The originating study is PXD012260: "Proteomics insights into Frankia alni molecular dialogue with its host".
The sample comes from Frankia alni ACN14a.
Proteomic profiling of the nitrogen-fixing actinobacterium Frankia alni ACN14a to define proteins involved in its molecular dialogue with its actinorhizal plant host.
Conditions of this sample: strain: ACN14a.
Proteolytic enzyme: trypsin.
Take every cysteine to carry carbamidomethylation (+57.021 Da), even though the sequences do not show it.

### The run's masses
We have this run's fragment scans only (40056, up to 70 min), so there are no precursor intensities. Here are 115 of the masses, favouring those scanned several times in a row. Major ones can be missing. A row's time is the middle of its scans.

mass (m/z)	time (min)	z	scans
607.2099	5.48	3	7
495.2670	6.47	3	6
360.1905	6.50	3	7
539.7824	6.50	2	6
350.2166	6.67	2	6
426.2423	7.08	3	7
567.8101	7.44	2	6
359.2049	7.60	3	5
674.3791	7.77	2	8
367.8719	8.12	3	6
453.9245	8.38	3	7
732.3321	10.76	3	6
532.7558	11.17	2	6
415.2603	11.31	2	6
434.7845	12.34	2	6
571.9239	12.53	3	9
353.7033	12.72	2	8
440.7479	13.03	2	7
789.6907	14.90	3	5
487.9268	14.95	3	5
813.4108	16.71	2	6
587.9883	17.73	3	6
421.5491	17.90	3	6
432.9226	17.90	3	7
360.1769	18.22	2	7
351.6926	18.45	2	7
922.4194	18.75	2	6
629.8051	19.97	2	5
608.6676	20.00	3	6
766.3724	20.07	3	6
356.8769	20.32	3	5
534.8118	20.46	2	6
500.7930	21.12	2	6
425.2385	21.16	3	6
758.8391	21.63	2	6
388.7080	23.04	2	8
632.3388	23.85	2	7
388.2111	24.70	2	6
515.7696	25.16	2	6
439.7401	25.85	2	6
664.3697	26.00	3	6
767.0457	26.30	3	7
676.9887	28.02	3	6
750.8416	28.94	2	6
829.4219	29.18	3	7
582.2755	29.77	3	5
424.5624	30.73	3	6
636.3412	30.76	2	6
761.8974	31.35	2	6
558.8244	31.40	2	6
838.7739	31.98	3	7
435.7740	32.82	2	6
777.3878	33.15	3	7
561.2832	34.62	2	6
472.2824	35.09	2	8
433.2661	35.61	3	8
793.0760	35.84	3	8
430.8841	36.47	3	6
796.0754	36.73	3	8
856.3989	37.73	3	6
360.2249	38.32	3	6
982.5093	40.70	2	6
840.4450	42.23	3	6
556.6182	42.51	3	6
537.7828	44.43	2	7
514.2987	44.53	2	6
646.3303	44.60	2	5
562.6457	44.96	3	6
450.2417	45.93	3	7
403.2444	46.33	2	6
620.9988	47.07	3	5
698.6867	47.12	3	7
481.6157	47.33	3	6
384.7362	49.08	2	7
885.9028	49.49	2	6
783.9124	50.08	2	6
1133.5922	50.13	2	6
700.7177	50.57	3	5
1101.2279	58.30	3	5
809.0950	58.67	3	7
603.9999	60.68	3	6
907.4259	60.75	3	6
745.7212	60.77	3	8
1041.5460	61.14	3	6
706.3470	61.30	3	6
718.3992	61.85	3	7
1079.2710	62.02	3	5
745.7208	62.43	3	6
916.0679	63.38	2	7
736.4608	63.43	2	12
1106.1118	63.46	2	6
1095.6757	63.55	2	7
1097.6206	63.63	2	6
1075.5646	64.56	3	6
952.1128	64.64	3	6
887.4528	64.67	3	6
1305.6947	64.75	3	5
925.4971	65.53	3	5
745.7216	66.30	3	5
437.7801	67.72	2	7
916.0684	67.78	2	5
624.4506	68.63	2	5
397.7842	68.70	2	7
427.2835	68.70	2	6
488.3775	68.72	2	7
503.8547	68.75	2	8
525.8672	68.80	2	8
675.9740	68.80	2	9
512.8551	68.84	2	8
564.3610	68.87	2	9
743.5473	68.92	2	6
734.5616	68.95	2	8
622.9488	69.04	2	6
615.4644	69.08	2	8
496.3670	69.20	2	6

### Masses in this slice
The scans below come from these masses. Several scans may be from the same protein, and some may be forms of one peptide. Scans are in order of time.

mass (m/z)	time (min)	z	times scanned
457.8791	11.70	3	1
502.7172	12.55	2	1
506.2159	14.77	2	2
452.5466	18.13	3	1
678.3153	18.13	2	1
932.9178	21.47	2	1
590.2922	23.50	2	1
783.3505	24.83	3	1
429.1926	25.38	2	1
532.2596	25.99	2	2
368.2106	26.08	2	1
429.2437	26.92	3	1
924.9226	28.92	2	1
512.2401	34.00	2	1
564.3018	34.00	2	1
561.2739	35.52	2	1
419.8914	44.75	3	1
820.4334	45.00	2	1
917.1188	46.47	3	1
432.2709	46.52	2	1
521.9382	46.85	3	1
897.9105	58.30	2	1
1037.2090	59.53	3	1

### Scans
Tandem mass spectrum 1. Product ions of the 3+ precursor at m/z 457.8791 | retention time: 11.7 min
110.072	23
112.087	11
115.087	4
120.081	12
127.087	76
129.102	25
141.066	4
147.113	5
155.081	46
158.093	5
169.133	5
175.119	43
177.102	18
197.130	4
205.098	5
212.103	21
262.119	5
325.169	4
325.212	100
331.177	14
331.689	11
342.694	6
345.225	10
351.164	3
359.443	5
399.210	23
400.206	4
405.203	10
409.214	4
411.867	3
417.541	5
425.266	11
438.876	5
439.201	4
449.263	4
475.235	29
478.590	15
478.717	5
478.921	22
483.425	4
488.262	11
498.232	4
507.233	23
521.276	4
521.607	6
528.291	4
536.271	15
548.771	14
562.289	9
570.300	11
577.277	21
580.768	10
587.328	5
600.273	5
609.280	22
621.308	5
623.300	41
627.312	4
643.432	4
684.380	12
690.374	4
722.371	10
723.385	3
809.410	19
Fragment ions: 110.072 (immonium H); 112.087 (immonium R-NH3); 120.081 (immonium F); 127.087 (a2); 155.081 (b2); 158.093 (y1-NH3); 175.119 (y1); 177.102 (GF-CO internal); 205.098 (GF internal); 212.103 (b3); 262.119 (GFG internal); 399.210 (y3); 405.203 (y7²⁺); 475.235 (y9-CH4SO²⁺); 478.717 (y8²⁺); 498.232 (y9-H2O²⁺); 507.233 (y9²⁺); 536.271 (y4); 548.771 (y10-CH4SO²⁺); 577.277 (y11-CH4SO²⁺); 580.768 (y10²⁺); 600.273 (y11-H2O²⁺); 609.280 (y11²⁺); 623.300 (y5); 722.371 (y6); 809.410 (y7)
Putative peptide: GPGFGM[Oxidation]SVSHSHR (prob. 99%)
Source protein: Large ribosomal subunit protein bL28 (rpmB, Q0RDM4)

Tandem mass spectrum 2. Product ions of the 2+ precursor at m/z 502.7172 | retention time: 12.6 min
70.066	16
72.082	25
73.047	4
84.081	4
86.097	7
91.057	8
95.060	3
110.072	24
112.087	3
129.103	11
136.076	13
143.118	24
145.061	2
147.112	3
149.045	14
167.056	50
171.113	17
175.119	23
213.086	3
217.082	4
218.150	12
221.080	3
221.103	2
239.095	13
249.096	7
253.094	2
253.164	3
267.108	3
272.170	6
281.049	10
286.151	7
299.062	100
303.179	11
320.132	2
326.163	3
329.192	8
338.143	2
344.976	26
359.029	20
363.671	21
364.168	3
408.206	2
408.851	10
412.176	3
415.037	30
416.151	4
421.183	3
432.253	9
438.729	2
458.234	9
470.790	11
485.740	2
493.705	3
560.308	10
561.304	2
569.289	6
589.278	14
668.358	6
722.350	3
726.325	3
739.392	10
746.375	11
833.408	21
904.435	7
Fragment ions: 70.066 (immonium P); 110.072 (immonium H); 112.087 (immonium R-NH3); 136.076 (immonium Y); 175.119 (y1); 272.170 (y2); 329.192 (y3); 363.671 (y6²⁺); 412.176 (y7-H2O²⁺); 416.151 (b3); 421.183 (y7²⁺); 458.234 (y4); 493.705 (parent-H2O²⁺); 589.278 (y5); 726.325 (y6)
Putative peptide: YDHMEGPR (prob. 99%)
Source protein: ATP-dependent DNA ligase (LigC) (lig, Q0RNX7)
Probable co-eluting peptide: EHAVAWHR/2 at m/z 503.25, with 267.108 (b2); 338.143 (b3); 569.289 (y4); 668.358 (y5); 739.392 (y6)

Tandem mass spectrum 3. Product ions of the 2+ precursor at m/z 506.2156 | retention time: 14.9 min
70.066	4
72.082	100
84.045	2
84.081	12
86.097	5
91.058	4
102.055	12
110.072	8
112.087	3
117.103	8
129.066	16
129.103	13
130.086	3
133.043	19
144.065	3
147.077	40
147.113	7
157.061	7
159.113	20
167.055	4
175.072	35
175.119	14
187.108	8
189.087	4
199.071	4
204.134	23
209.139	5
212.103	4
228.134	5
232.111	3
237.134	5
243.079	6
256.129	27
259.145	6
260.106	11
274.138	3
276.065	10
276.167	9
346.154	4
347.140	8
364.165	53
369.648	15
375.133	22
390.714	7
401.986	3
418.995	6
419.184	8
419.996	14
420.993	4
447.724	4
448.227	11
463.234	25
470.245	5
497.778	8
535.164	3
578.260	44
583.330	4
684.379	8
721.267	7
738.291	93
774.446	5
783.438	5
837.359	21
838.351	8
Fragment ions: 72.082 (immonium V); 84.081 (immonium K-NH3); 129.103 (y1-H2O); 130.086 (y1-NH3); 133.043 (immonium C(cam)); 147.077 (a2); 147.113 (y1); 157.061 (b2-H2O); 175.072 (b2); 187.108 (y2-NH3); 204.134 (y2); 232.111 (VC-CO internal); 256.129 (b3-H2O); 260.106 (VC internal); 274.138 (b3); 276.065 (CD internal); 346.154 (y3-H2O); 347.140 (y3-NH3); 364.165 (y3); 369.648 (y6²⁺); 375.133 (VCD internal); 419.184 (y7²⁺); 463.234 (y4); 535.164 (CDVC internal); 578.260 (y5); 721.267 (y6-NH3); 738.291 (y6); 837.359 (y7)
Putative peptide: SSVCDVCGK (prob. 99%)
Source protein: Large ribosomal subunit protein bL28 (rpmB, Q0RDM4)

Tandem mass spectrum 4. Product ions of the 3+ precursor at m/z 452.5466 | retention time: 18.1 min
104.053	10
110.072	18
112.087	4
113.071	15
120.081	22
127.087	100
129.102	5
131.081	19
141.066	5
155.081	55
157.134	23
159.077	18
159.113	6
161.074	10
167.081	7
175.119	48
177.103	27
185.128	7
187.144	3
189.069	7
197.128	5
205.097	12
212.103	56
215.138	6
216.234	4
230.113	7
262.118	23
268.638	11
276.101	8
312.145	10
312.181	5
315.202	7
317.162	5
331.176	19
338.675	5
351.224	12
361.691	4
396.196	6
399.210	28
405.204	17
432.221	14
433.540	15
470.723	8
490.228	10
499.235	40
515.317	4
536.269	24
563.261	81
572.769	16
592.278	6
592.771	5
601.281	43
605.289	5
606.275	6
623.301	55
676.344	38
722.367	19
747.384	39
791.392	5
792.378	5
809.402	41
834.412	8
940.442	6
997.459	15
Compared with scan 1, this peptide measures about 16.00 Da lighter. Shared peaks include that scan's b3, y1, y3, y4, y5, y6, y7 and y7²⁺. Shifted by that mass, divided by the ion's charge: that scan's y8²⁺ to 470.723, y9²⁺ to 499.235, y10²⁺ to 572.769, y11²⁺ to 601.281.
Fragment ions: 104.053 (immonium M); 110.072 (immonium H); 112.087 (immonium R-NH3); 120.081 (immonium F); 127.087 (a2); 155.081 (b2); 161.074 (GM-CO internal); 175.119 (y1); 177.103 (GF-CO internal); 189.069 (GM internal); 205.097 (GF internal); 212.103 (b3); 262.118 (GFG internal); 268.638 (y4²⁺); 276.101 (GMS internal); 312.181 (y2); 361.691 (y6²⁺); 396.196 (y7-H2O²⁺); 399.210 (y3); 405.204 (y7²⁺); 433.540 (y12³⁺); 470.723 (y8²⁺); 490.228 (y9-H2O²⁺); 499.235 (y9²⁺); 536.269 (y4); 572.769 (y10²⁺); 592.278 (y11-H2O²⁺); 592.771 (y11-NH3²⁺); 601.281 (y11²⁺); 605.289 (y5-H2O); 606.275 (y5-NH3); 623.301 (y5); 722.367 (y6); 791.392 (y7-H2O); 792.378 (y7-NH3); 809.402 (y7); 940.442 (y8); 997.459 (y9)
Putative peptide: GPGFGMSVSHSHR (prob. 99%)
Source protein: Large ribosomal subunit protein bL28 (rpmB, Q0RDM4)
Probable co-eluting peptide: ASAIMQER/2 at m/z 453.23, with 159.077 (b2); 230.113 (b3); 432.221 (y3); 563.261 (y4); 676.344 (y5); 747.384 (y6); 834.412 (y7)

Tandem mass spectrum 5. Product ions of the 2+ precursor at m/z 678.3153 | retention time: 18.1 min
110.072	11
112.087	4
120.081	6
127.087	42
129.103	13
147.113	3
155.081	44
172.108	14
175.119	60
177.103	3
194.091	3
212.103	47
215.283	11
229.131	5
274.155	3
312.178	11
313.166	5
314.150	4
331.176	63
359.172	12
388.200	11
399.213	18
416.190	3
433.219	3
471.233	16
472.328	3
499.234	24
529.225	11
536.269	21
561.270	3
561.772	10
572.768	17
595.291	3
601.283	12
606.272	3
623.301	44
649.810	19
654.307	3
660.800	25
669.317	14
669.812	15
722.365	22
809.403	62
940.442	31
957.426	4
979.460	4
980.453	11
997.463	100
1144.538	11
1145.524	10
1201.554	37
The same neutral mass as scan 4, in a different charge state and at about the same time. The peaks in common include that scan's y5, y6, y7, y8, y9, y9²⁺, y10²⁺ and y11²⁺.
Fragment ions: 110.072 (immonium H); 112.087 (immonium R-NH3); 120.081 (immonium F); 127.087 (a2); 155.081 (b2); 175.119 (y1); 194.091 (b3-H2O); 212.103 (b3); 312.178 (y2); 331.176 (a4); 359.172 (b4); 388.200 (a5); 399.213 (y3); 416.190 (b5); 499.234 (y9²⁺); 529.225 (b6-H2O); 536.269 (y4); 572.768 (y10²⁺); 601.283 (y11²⁺); 606.272 (y5-NH3); 623.301 (y5); 649.810 (y12²⁺); 669.317 (parent-H2O²⁺); 722.365 (y6); 809.403 (y7); 940.442 (y8); 957.426 (b10); 979.460 (y9-H2O); 997.463 (y9); 1144.538 (y10); 1201.554 (y11)
Putative peptide: GPGFGMSVSHSHR (prob. 99%)
Source protein: Large ribosomal subunit protein bL28 (rpmB, Q0RDM4)

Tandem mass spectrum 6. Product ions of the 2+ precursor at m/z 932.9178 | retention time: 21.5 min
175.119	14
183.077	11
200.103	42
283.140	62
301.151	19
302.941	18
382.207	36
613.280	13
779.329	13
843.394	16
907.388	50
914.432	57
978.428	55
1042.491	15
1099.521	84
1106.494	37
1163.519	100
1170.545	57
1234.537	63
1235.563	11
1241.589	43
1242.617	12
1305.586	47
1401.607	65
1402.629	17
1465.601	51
Fragment ions: 175.119 (y1); 183.077 (b2-NH3); 200.103 (b2); 283.140 (b3-H2O); 301.151 (b3); 382.207 (b4-H2O); 613.280 (b6-H2O); 779.329 (y7); 843.394 (y9-CH4SO); 907.388 (y9); 914.432 (y10-CH4SO); 978.428 (y10); 1042.491 (y12-CH4SO); 1106.494 (y12); 1163.519 (y13); 1170.545 (y14-CH4SO); 1234.537 (y14); 1241.589 (y15-CH4SO); 1305.586 (y15); 1401.607 (y16-CH4SO); 1465.601 (y16)
Putative peptide: AQTVCAAGGAAGAGAEEM[Oxidation]AR (prob. 99%)
Source protein: Cysteine--tRNA ligase (cysS1, Q0RBP0)

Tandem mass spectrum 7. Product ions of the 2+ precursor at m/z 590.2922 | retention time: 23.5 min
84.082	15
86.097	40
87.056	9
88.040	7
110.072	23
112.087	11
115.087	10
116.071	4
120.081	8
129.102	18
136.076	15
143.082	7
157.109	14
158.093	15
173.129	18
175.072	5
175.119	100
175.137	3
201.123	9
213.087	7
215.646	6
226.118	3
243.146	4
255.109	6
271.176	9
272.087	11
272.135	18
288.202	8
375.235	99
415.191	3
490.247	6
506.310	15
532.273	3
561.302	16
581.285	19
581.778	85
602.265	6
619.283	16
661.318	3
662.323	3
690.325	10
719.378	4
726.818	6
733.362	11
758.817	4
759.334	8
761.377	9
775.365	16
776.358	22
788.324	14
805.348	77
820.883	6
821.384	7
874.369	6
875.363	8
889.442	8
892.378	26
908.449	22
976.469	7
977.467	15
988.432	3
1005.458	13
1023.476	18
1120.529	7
Fragment ions: 86.097 (immonium L/I); 88.040 (immonium D); 112.087 (immonium R-NH3); 120.081 (immonium F); 157.109 (y1-H2O); 158.093 (y1-NH3); 173.129 (SI-CO internal); 175.119 (y1); 201.123 (SI internal); 255.109 (b2-NH3); 271.176 (y2-NH3); 272.135 (b2); 288.202 (y2); 375.235 (y3); 561.302 (y5); 581.285 (parent-H2O²⁺); 581.778 (parent-NH3²⁺); 619.283 (b5); 662.323 (a6); 690.325 (b6); 761.377 (y7); 788.324 (b7-NH3); 805.348 (b7); 874.369 (b8-H2O); 892.378 (b8); 908.449 (y8); 977.467 (a9); 988.432 (b9-NH3); 1005.458 (b9); 1023.476 (y9)
Putative peptide: RDFAEADSIR (prob. 99%)
Source protein: Cysteine--tRNA ligase (cysS1, Q0RBP0)

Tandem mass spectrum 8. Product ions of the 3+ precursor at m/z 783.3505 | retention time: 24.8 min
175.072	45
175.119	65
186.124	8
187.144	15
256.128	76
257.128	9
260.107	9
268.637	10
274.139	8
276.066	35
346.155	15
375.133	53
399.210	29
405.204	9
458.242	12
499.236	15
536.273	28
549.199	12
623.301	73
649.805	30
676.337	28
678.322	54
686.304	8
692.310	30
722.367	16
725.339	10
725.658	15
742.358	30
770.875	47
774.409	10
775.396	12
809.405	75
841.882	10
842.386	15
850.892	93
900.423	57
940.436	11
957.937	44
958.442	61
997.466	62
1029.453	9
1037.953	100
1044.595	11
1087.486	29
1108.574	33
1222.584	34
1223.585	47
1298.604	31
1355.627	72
Against scan 4, this peptide measures about 992.41 Da heavier. Shared peaks include scan 4's y4²⁺, y5, y6, y7, y7²⁺, y8, y9 and y9²⁺.
Fragment ions: 175.072 (b2); 175.119 (y1); 186.124 (GK internal); 256.128 (b3-H2O); 260.107 (VC internal); 268.637 (y4²⁺); 274.139 (b3); 276.066 (CD internal); 346.155 (CGK internal); 375.133 (VCD internal); 399.210 (y3); 405.204 (y7²⁺); 499.236 (y9²⁺); 536.273 (y4); 549.199 (b5); 623.301 (y5); 649.805 (y12²⁺); 678.322 (y13²⁺); 722.367 (y6); 742.358 (y14²⁺); 770.875 (y15²⁺); 809.405 (y7); 841.882 (y16-H2O²⁺); 842.386 (y16-NH3²⁺); 850.892 (y16²⁺); 900.423 (y17²⁺); 940.436 (y8); 957.937 (y18²⁺); 958.442 (y18²⁺+i); 997.466 (y9); 1037.953 (y19²⁺); 1087.486 (y20²⁺); 1298.604 (y12); 1355.627 (y13)
Putative peptide: SSVCDVCGKGPGFGMSVSHSHR (prob. 99%)
Source protein: Large ribosomal subunit protein bL28 (rpmB, Q0RDM4)

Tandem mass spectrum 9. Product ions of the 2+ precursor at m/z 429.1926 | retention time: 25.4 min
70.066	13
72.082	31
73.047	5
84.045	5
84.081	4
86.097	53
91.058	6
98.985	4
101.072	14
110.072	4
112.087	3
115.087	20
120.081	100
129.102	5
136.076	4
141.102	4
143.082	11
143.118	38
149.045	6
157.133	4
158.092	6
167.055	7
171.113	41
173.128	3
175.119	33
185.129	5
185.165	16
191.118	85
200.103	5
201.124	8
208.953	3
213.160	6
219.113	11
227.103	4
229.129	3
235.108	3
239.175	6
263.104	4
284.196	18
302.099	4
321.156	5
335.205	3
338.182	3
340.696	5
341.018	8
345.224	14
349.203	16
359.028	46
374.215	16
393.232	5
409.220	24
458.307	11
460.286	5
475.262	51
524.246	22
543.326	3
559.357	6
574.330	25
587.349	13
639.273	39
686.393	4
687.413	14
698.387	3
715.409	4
Fragment ions: 112.087 (immonium R-NH3); 120.081 (immonium F); 136.076 (immonium Y); 158.092 (y1-NH3); 175.119 (y1); 191.118 (a2); 219.113 (b2); 302.099 (DDA internal); 321.156 (y2-NH3); 338.182 (y2); 409.220 (y3); 524.246 (y4); 639.273 (y5)
Putative peptide: AFDDAYR (prob. 99%)
Source protein: Cysteine--tRNA ligase (cysS1, Q0RBP0)
Probable co-eluting peptide: VALVTGAAR/2 at m/z 429.26, with 171.113 (b2); 284.196 (b3); 374.215 (y4); 475.262 (y5); 574.330 (y6); 687.413 (y7)

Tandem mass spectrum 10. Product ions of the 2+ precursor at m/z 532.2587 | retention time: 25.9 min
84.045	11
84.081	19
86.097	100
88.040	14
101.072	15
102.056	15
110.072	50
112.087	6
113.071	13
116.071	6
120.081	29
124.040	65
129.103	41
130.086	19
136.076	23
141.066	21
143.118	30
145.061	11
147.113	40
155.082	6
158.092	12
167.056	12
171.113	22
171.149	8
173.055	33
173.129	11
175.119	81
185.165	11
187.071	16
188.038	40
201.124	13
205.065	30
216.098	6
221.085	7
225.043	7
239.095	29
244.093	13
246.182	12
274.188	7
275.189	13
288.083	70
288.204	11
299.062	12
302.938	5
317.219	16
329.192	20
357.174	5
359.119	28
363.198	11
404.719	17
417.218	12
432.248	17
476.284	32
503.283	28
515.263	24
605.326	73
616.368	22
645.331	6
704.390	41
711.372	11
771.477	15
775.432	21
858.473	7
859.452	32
Fragment ions: 84.045 (immonium E-H2O); 86.097 (immonium L/I); 88.040 (a1); 102.056 (immonium E); 112.087 (immonium R-NH3); 145.061 (a2); 158.092 (y1-NH3); 173.055 (b2); 175.119 (y1); 244.093 (GDA internal); 288.083 (b3); 359.119 (b4); 363.198 (y3); 476.284 (y4); 605.326 (y5); 704.390 (y6); 775.432 (y7)
Putative peptide: DGDAVEITSR via the M+1 peak (prob. 99%)
Source protein: ATP-dependent DNA ligase (LigC) (lig, Q0RNX7)

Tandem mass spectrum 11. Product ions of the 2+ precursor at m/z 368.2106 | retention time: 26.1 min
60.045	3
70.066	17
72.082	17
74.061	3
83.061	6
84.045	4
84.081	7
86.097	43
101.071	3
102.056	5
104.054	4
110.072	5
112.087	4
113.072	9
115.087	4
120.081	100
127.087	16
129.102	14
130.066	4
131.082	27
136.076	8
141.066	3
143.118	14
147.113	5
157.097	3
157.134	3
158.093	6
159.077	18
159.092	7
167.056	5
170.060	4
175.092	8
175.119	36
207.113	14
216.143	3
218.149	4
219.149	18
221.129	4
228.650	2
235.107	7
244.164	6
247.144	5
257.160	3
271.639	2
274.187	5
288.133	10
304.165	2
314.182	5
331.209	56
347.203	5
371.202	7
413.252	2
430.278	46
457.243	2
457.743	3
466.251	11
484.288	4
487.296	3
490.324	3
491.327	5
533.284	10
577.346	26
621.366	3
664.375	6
Fragment ions: 60.045 (immonium S); 72.082 (immonium V); 112.087 (immonium R-NH3); 120.081 (immonium F); 129.102 (VG-CO internal); 131.082 (a2); 141.066 (b2-H2O); 157.097 (VG internal); 158.093 (y1-NH3); 159.077 (b2); 175.119 (y1); 207.113 (SF-CO internal); 219.149 (FV-CO internal); 235.107 (SF internal); 247.144 (FV internal); 257.160 (y2-NH3); 274.187 (y2); 288.133 (b3-H2O); 304.165 (FVG internal); 314.182 (y3-NH3); 331.209 (y3); 413.252 (y4-NH3); 430.278 (y4); 577.346 (y5); 664.375 (y6)
Putative peptide: ASFVGVR (prob. 99%)
Source protein: Pentapeptide repeat-containing protein (FRAAL1624, Q0RQ97)

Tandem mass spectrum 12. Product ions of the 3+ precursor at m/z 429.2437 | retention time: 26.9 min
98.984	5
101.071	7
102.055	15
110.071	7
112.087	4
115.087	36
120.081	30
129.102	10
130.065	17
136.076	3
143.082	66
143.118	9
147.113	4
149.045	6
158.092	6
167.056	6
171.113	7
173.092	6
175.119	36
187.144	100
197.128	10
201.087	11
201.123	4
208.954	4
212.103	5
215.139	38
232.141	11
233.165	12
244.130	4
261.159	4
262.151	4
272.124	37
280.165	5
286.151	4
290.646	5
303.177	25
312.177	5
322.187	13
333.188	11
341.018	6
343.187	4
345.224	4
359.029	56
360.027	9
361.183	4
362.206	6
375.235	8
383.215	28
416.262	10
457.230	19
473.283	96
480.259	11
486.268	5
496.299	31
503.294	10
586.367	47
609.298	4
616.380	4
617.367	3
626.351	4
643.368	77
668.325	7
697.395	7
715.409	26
Fragment ions: 101.071 (immonium Q); 112.087 (immonium R-NH3); 158.092 (y1-NH3); 175.119 (y1); 343.187 (b2); 375.235 (y3); 457.230 (b3); 486.268 (y4-NH3); 503.294 (y4); 616.380 (y5); 668.325 (b5)
Putative peptide: RWNPNIQTVR via the M+2 peak (prob. 75%)
Source protein: Large ribosomal subunit protein bL28 (rpmB, Q0RDM4), if the peptide is right

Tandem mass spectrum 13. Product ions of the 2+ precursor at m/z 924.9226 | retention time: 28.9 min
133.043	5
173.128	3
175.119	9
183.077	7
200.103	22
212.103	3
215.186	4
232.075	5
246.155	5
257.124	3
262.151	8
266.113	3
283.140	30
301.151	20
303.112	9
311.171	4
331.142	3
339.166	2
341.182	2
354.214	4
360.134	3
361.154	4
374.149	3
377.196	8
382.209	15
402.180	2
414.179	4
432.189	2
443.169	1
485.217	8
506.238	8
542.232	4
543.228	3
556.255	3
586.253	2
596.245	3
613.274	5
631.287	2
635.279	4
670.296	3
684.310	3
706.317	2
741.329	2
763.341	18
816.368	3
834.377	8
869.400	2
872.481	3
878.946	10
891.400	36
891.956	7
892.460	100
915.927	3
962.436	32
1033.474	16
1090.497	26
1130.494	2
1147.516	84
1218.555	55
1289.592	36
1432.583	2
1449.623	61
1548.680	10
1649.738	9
Compared with scan 6, this peptide measures about 15.99 Da lighter. The peaks in common include that scan's b2, b3 and y1. Moved by the same mass: that scan's y7 to 763.341, y9 to 891.400, y10 to 962.436, y12 to 1090.497, y13 to 1147.516.
Fragment ions: 133.043 (immonium C(cam)); 175.119 (y1); 183.077 (b2-NH3); 200.103 (b2); 232.075 (CA internal); 246.155 (y2); 257.124 (AAGG internal); 283.140 (b3-H2O); 301.151 (b3); 303.112 (CAA internal); 331.142 (VCA internal); 360.134 (CAAG internal); 361.154 (TVC internal); 377.196 (y3); 382.209 (b4-H2O); 402.180 (VCAA internal); 432.189 (TVCA internal); 506.238 (y4); 543.228 (b5-NH3); 613.274 (b6-H2O); 631.287 (b6); 635.279 (y5); 684.310 (b7-H2O); 706.317 (y6); 741.329 (b8-H2O); 763.341 (y7); 816.368 (b9); 834.377 (y8); 869.400 (b10-H2O); 891.400 (y9); 962.436 (y10); 1033.474 (y11); 1090.497 (y12); 1130.494 (y13-NH3); 1147.516 (y13); 1218.555 (y14); 1289.592 (y15); 1432.583 (y16-NH3); 1449.623 (y16); 1548.680 (y17); 1649.738 (y18)
Putative peptide: AQTVCAAGGAAGAGAEEMAR (prob. 99%)
Source protein: Cysteine--tRNA ligase (cysS1, Q0RBP0)

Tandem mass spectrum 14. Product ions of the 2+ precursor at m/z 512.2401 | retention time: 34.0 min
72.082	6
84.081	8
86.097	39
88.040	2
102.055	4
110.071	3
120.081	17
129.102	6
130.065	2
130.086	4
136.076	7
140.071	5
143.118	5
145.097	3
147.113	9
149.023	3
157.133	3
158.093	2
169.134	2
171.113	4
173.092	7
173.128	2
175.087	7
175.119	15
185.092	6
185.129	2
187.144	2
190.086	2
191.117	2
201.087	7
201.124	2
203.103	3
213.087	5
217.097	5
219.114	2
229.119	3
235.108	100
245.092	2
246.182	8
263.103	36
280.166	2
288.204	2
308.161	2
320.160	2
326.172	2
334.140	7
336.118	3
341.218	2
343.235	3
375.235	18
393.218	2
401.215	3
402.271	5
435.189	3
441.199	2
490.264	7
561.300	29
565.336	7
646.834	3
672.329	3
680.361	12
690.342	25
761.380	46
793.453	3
Against scan 7, the neutral mass is about 156.10 Da lighter. The peaks in common include scan 7's y1, y2, y3, y5 and y7.
Fragment ions: 86.097 (immonium L/I); 88.040 (a1); 102.055 (immonium E); 120.081 (immonium F); 158.093 (y1-NH3); 173.092 (AE-CO internal); 173.128 (SI-CO internal); 175.119 (y1); 191.117 (FA-CO internal); 201.087 (AE internal); 201.124 (SI internal); 219.114 (FA internal); 235.108 (a2); 245.092 (b2-H2O); 263.103 (b2); 288.204 (y2); 334.140 (b3); 375.235 (y3); 490.264 (y4); 561.300 (y5); 672.329 (y6-H2O); 690.342 (y6); 761.380 (y7)
Putative peptide: DFAEADSIR (prob. 99%)
Source protein: Cysteine--tRNA ligase (cysS1, Q0RBP0)

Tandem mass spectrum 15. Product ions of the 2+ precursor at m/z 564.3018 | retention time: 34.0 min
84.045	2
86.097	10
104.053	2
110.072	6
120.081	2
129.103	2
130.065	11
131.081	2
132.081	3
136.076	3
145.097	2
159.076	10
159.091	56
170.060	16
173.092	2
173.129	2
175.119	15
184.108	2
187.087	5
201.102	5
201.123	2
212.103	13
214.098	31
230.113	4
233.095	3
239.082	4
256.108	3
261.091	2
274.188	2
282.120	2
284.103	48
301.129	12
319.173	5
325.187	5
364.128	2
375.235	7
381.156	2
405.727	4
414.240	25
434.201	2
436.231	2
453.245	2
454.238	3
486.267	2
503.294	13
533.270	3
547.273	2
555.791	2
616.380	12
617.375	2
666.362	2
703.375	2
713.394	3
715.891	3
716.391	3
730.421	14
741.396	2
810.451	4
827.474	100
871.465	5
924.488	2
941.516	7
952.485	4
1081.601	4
Fragment ions: 84.045 (immonium Q-NH3); 86.097 (immonium L/I); 159.091 (immonium W); 173.129 (TV-CO internal); 175.119 (y1); 184.108 (NP-CO internal); 201.123 (TV internal); 212.103 (NP internal); 274.188 (y2); 284.103 (b2-NH3); 301.129 (b2); 325.187 (PNI internal); 375.235 (y3); 381.156 (b3-NH3); 405.727 (y7-NH3²⁺); 414.240 (y7²⁺); 453.245 (PNIQ internal); 486.267 (y4-NH3); 503.294 (y4); 555.791 (parent-NH3²⁺); 616.380 (y5); 713.394 (y6-NH3); 730.421 (y6); 810.451 (y7-NH3); 827.474 (y7); 924.488 (y8-NH3); 941.516 (y8)
Putative peptide: WNPNIQTVR (prob. 99%)
Source protein: Large ribosomal subunit protein bL28 (rpmB, Q0RDM4)
Probable co-eluting peptide: TGAVSGHPLPAGLVDGSR/3 at m/z 564.30, with 159.076 (b2); 230.113 (b3); 319.173 (y3); 434.201 (y4); 533.270 (y5); 703.375 (y7); 871.465 (y9); 1081.601 (y11)

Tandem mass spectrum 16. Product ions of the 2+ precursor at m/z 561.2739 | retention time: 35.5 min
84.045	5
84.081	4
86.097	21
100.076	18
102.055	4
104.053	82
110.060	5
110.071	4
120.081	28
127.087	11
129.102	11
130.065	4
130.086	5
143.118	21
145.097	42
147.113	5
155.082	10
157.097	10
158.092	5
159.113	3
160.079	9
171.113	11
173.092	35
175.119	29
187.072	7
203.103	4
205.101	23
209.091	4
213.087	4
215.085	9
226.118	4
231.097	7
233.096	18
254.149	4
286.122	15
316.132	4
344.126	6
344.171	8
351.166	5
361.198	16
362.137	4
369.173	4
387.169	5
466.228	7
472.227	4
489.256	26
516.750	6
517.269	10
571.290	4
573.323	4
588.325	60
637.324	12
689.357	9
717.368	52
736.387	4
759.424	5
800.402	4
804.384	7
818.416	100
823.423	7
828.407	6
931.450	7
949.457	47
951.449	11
Fragment ions: 84.045 (immonium E-H2O); 102.055 (immonium E); 104.053 (immonium M); 145.097 (a2); 155.082 (b2-H2O); 158.092 (y1-NH3); 173.092 (b2); 175.119 (y1); 203.103 (TE-CO internal); 205.101 (TM-CO internal); 213.087 (TE-H2O internal); 215.085 (TM-H2O internal); 231.097 (TE internal); 233.096 (TM internal); 286.122 (b3-H2O); 344.126 (MTE-H2O internal); 344.171 (y2-NH3); 361.198 (y2); 362.137 (MTE internal); 387.169 (b4-H2O); 466.228 (y7-H2O²⁺); 472.227 (y3-NH3); 489.256 (y3); 516.750 (y8-H2O²⁺); 588.325 (y4); 717.368 (y5); 800.402 (y6-H2O); 818.416 (y6); 931.450 (y7-H2O); 949.457 (y7)
Putative peptide: ATMTEVQWR (prob. 99%)
Source protein: Pyridoxamine 5'-phosphate oxidase N-terminal domain-containing protein (FRAAL3751, Q0RJB8)

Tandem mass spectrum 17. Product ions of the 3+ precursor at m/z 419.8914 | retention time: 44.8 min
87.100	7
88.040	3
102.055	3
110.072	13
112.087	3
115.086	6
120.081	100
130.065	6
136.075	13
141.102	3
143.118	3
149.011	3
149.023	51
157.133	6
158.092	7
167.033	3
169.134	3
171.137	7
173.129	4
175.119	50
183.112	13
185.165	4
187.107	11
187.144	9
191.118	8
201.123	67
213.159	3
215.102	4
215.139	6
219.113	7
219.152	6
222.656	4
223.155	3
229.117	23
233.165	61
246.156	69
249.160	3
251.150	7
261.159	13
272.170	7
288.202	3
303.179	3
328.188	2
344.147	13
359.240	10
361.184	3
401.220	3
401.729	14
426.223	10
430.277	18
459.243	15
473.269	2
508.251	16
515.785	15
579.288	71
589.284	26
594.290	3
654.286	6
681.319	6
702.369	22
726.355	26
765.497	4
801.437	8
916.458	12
Fragment ions: 88.040 (immonium D); 110.072 (immonium H); 112.087 (immonium R-NH3); 120.081 (immonium F); 158.092 (y1-NH3); 175.119 (y1); 223.155 (a2); 246.156 (y2); 251.150 (b2); 344.147 (LDD internal); 359.240 (y3); 430.277 (y4); 594.290 (b5); 681.319 (b6)
Putative peptide: HLLDDSFALAR (prob. 99%)
Source protein: PhlF, transcriptional repressor of 2, 4-DAPG biosynthesis, TetR family (FRAAL3321, Q0RKJ3)

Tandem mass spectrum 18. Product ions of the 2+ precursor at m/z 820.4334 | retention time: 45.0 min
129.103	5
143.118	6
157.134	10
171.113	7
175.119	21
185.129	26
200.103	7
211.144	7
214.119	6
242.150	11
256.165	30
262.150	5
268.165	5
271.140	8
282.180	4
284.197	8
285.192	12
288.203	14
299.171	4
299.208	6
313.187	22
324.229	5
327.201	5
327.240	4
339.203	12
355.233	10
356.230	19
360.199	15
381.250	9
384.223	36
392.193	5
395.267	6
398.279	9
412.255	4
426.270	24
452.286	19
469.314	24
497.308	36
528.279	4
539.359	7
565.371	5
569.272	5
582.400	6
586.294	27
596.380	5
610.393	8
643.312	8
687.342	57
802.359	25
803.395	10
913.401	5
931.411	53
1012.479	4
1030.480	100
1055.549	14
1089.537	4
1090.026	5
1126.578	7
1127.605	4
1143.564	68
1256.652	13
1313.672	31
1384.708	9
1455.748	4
Fragment ions: 143.118 (GL-CO internal); 157.134 (a2); 171.113 (GL internal); 175.119 (y1); 185.129 (b2); 200.103 (AAG internal); 214.119 (AAA internal); 242.150 (AGL internal); 256.165 (b3); 271.140 (AAAG internal); 284.197 (GLI internal); 299.208 (a4); 313.187 (AAGL internal); 327.201 (b4); 355.233 (AGLI internal); 356.230 (a5); 360.199 (y3); 384.223 (b5); 469.314 (a6); 497.308 (b6); 569.272 (y5-NH3); 582.400 (a7); 586.294 (y5); 610.393 (b7); 687.342 (y6); 913.401 (y8-H2O); 931.411 (y8); 1012.479 (y9-H2O); 1030.480 (y9); 1143.564 (y10); 1256.652 (y11); 1313.672 (y12); 1384.708 (y13); 1455.748 (y14)
Putative peptide: LAAAGLIVEDTPEGQR (prob. 99%)
Source protein: Cysteine--tRNA ligase (cysS1, Q0RBP0)

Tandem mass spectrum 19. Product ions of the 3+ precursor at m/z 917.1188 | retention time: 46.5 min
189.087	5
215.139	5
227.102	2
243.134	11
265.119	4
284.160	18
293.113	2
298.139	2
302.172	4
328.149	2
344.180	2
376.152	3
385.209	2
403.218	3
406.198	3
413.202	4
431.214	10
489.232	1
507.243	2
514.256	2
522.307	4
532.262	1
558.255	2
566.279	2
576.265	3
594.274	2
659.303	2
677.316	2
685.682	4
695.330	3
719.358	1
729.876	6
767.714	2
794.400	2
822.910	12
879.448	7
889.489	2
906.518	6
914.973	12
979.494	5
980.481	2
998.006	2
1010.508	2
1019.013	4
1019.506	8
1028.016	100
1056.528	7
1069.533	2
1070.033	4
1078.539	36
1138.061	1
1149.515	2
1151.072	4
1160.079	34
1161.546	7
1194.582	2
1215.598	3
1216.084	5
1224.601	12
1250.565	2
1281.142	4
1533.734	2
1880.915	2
Fragment ions: 189.087 (b2); 215.139 (TL internal); 227.102 (PE internal); 243.134 (LE internal); 265.119 (YT internal); 284.160 (b3-H2O); 293.113 (EY internal); 298.139 (PEA internal); 302.172 (b3); 328.149 (TPE internal); 344.180 (TLE internal); 403.218 (a4); 406.198 (LEY internal); 413.202 (b4-H2O); 431.214 (b4); 507.243 (TLEY internal); 522.307 (y4); 566.279 (a5); 576.265 (b5-H2O); 594.274 (b5); 677.316 (b6-H2O); 695.330 (b6); 729.876 (y13²⁺); 794.400 (y14²⁺); 822.910 (y15²⁺); 879.448 (y16²⁺); 889.489 (y7-NH3); 906.518 (y7); 914.973 (y17²⁺); 979.494 (y18²⁺); 1019.013 (y19-H2O²⁺); 1019.506 (y19-NH3²⁺); 1028.016 (y19²⁺); 1069.533 (y20-H2O²⁺); 1070.033 (y20-NH3²⁺); 1078.539 (y20²⁺); 1151.072 (y21-H2O²⁺); 1160.079 (y21²⁺); 1215.598 (y22-H2O²⁺); 1216.084 (y22-NH3²⁺); 1224.601 (y22²⁺); 1281.142 (y23²⁺)
Putative peptide: STLEYTPEALGESAAAHDRVETFVR (prob. 99%)
Source protein: Cysteine--tRNA ligase (cysS1, Q0RBP0)

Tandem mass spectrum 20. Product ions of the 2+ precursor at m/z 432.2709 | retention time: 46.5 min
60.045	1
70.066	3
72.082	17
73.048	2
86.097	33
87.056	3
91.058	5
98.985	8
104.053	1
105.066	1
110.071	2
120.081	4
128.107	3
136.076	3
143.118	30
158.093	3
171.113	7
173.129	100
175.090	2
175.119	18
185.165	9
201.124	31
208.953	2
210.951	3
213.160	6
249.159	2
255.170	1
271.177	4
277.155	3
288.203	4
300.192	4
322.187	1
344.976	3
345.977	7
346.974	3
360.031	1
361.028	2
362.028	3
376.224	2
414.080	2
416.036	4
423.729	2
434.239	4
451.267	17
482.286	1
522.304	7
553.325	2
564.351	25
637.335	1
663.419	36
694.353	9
Fragment ions: 60.045 (a1); 72.082 (immonium V); 86.097 (immonium L/I); 136.076 (immonium Y); 158.093 (y1-NH3); 173.129 (a2); 175.119 (y1); 185.165 (IV-CO internal); 201.124 (b2); 213.160 (IV internal); 249.159 (LY-CO internal); 271.177 (y2-NH3); 277.155 (LY internal); 288.203 (y2); 300.192 (b3); 376.224 (VLY internal); 434.239 (y3-NH3); 451.267 (y3); 564.351 (y4); 663.419 (y5)
Putative peptide: SIVLYLR (prob. 99%)
Source protein: 3-demethylubiquinone-9 3-O-methyltransferase (FRAAL0024, Q0RUN2)

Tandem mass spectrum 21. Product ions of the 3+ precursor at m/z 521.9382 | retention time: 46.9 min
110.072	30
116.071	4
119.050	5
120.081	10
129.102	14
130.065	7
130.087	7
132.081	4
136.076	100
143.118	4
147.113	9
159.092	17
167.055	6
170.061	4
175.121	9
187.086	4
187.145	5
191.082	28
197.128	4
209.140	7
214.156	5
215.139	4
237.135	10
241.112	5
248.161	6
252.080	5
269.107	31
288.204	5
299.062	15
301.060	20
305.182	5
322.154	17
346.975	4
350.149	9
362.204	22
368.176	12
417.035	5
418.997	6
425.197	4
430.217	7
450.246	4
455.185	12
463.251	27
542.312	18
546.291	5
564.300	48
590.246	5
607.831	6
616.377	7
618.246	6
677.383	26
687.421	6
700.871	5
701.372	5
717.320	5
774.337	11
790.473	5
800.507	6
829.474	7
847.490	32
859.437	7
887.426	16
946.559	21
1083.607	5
Fragment ions: 110.072 (immonium H); 116.071 (y2-NH3²⁺); 129.102 (y1-H2O); 130.087 (y1-NH3); 136.076 (immonium Y); 147.113 (y1); 159.092 (immonium W); 187.145 (LT-CO internal); 197.128 (LT-H2O internal); 209.140 (HV-CO internal); 215.139 (LT internal); 237.135 (HV internal); 241.112 (MH-CO internal); 248.161 (y2); 269.107 (MH internal); 305.182 (y3); 322.154 (a2); 350.149 (b2); 362.204 (y4); 368.176 (MHV internal); 425.197 (MHVG internal); 455.185 (WMH internal); 463.251 (y5); 542.312 (y11²⁺); 546.291 (y6-H2O); 564.300 (y6); 607.831 (y12²⁺); 618.246 (b4); 677.383 (y7); 700.871 (y13²⁺); 701.372 (y13²⁺+i); 717.320 (b5); 774.337 (b6); 790.473 (y8); 829.474 (y9-H2O); 847.490 (y9); 887.426 (b7); 946.559 (y10); 1083.607 (y11)
Putative peptide: YWMHVGLLTTGGTK (prob. 99%)
Source protein: Cysteine--tRNA ligase (cysS1, Q0RBP0)

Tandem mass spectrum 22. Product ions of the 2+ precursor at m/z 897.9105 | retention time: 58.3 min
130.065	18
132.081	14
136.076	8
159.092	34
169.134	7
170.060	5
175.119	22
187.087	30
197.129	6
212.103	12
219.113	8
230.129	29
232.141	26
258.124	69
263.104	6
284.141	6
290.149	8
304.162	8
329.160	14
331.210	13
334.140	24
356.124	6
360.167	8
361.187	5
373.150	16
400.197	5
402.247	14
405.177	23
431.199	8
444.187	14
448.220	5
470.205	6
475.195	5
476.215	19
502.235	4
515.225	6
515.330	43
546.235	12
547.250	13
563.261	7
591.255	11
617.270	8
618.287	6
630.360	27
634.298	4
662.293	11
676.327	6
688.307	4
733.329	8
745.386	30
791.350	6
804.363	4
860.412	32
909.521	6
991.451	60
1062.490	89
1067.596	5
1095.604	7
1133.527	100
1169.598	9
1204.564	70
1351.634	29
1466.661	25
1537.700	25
Fragment ions: 159.092 (immonium W); 175.119 (y1); 219.113 (FA internal); 230.129 (a2); 232.141 (y2); 258.124 (b2); 263.104 (DF internal); 290.149 (FAA internal); 329.160 (b3); 331.210 (y3); 334.140 (ADF internal); 361.187 (FAAA internal); 373.150 (WAD internal); 402.247 (y4); 405.177 (ADFA internal); 444.187 (b4); 515.330 (y5); 563.261 (a5); 591.255 (b5); 630.360 (y6); 634.298 (a6); 662.293 (b6); 733.329 (b7); 745.386 (y7); 804.363 (b8); 860.412 (y8); 991.451 (y9); 1062.490 (y10); 1133.527 (y11); 1204.564 (y12); 1351.634 (y13); 1466.661 (y14); 1537.700 (y15)
Putative peptide: AWADFAAAMDDDLAVGR (prob. 99%)
Source protein: Cysteine--tRNA ligase (cysS1, Q0RBP0)

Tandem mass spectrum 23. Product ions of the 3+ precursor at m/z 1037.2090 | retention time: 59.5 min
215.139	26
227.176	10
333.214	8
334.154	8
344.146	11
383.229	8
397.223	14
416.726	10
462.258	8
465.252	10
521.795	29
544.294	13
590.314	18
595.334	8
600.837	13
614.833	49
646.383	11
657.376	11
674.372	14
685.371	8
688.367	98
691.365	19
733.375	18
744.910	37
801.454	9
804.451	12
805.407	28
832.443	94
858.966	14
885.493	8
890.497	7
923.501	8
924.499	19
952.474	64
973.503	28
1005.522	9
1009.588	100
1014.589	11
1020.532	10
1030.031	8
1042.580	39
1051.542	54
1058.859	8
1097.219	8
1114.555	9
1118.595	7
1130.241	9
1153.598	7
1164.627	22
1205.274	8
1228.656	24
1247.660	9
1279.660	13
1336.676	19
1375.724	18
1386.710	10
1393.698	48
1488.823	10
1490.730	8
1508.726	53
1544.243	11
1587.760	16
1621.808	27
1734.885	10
Fragment ions: 227.176 (LL internal); 333.214 (y3); 334.154 (WF internal); 397.223 (PIW internal); 416.726 (b8²⁺); 462.258 (y4); 465.252 (b9²⁺); 521.795 (b10²⁺); 544.294 (PIWF internal); 590.314 (y6); 614.833 (b11²⁺); 657.376 (PIWFL internal); 688.367 (b12²⁺); 691.365 (y7); 733.375 (b7); 744.910 (b13²⁺); 801.454 (b14²⁺); 804.451 (a8); 805.407 (y8); 832.443 (b8); 858.966 (b15²⁺); 952.474 (y9); 973.503 (b18²⁺); 1014.589 (a10); 1042.580 (b10); 1051.542 (y10); 1164.627 (y11); 1228.656 (b11); 1279.660 (y12); 1336.676 (y13); 1375.724 (b12); 1393.698 (y14); 1488.823 (b13); 1508.726 (y15); 1621.808 (y16); 1734.885 (y17)
Putative peptide: ADGRPHVVPIWFLLDGGDIVFNTGAESVK (prob. 99%)
Source protein: Pyridoxamine 5'-phosphate oxidase N-terminal domain-containing protein (FRAAL3751, Q0RJB8)

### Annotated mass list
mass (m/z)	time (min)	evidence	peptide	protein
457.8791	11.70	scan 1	GPGFGM[Oxidation]SVSHSHR	rpmB
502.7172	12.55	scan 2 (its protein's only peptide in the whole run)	YDHMEGPR	lig (rests on one peptide)
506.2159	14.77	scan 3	SSVCDVCGK	rpmB
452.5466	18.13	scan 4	GPGFGMSVSHSHR	rpmB
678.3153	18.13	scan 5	GPGFGMSVSHSHR	rpmB
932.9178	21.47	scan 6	AQTVCAAGGAAGAGAEEM[Oxidation]AR	cysS1
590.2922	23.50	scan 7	RDFAEADSIR	cysS1
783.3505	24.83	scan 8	SSVCDVCGKGPGFGMSVSHSHR	rpmB
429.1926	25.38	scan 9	AFDDAYR	cysS1
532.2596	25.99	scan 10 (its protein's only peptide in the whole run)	DGDAVEITSR via the M+1 peak	lig (rests on one peptide)
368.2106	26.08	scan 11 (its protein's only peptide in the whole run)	ASFVGVR	Pentapeptide repeat-containing protein (Q0RQ97) (rests on one peptide)
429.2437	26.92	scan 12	RWNPNIQTVR via the M+2 peak (uncertain)	rpmB, if the peptide is right
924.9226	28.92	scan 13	AQTVCAAGGAAGAGAEEMAR	cysS1
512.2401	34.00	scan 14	DFAEADSIR	cysS1
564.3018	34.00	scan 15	WNPNIQTVR	rpmB
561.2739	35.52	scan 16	ATMTEVQWR	Pyridoxamine 5'-phosphate oxidase N-terminal domain-containing protein (Q0RJB8)
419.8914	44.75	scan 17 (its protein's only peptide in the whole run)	HLLDDSFALAR	PhlF, transcriptional repressor of 2, 4-DAPG biosynthesis, TetR family (Q0RKJ3) (rests on one peptide)
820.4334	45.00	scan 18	LAAAGLIVEDTPEGQR	cysS1
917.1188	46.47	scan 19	STLEYTPEALGESAAAHDRVETFVR	cysS1
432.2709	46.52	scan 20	SIVLYLR	3-demethylubiquinone-9 3-O-methyltransferase (Q0RUN2)
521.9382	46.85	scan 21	YWMHVGLLTTGGTK	cysS1
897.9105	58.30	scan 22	AWADFAAAMDDDLAVGR	cysS1
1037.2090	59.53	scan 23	ADGRPHVVPIWFLLDGGDIVFNTGAESVK	Pyridoxamine 5'-phosphate oxidase N-terminal domain-containing protein (Q0RJB8)

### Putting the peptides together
- Scans 1, 3, 4, 5, 8 and 15: 4 peptides of Large ribosomal subunit protein bL28 (rpmB, Q0RDM4). These scans cover residues 5-26 and 32-40 of its 65 residues. Scan 12 may belong here too.
- Scans 2 and 10: 2 peptides of ATP-dependent DNA ligase (LigC) (lig, Q0RNX7). These scans cover residues 46-55 and 343-350 of its 387 residues.
- Scans 6, 7, 9, 13, 14, 18, 19, 21 and 22: 8 peptides of Cysteine--tRNA ligase (cysS1, Q0RBP0). These scans cover residues 41-47, 183-216, 250-274, 336-352, 427-436 and 439-454 of its 458 residues.
- Scans 16 and 23: 2 peptides of Pyridoxamine 5'-phosphate oxidase N-terminal domain-containing protein (FRAAL3751, Q0RJB8). These scans cover residues 2-10 and 27-55 of its 141 residues.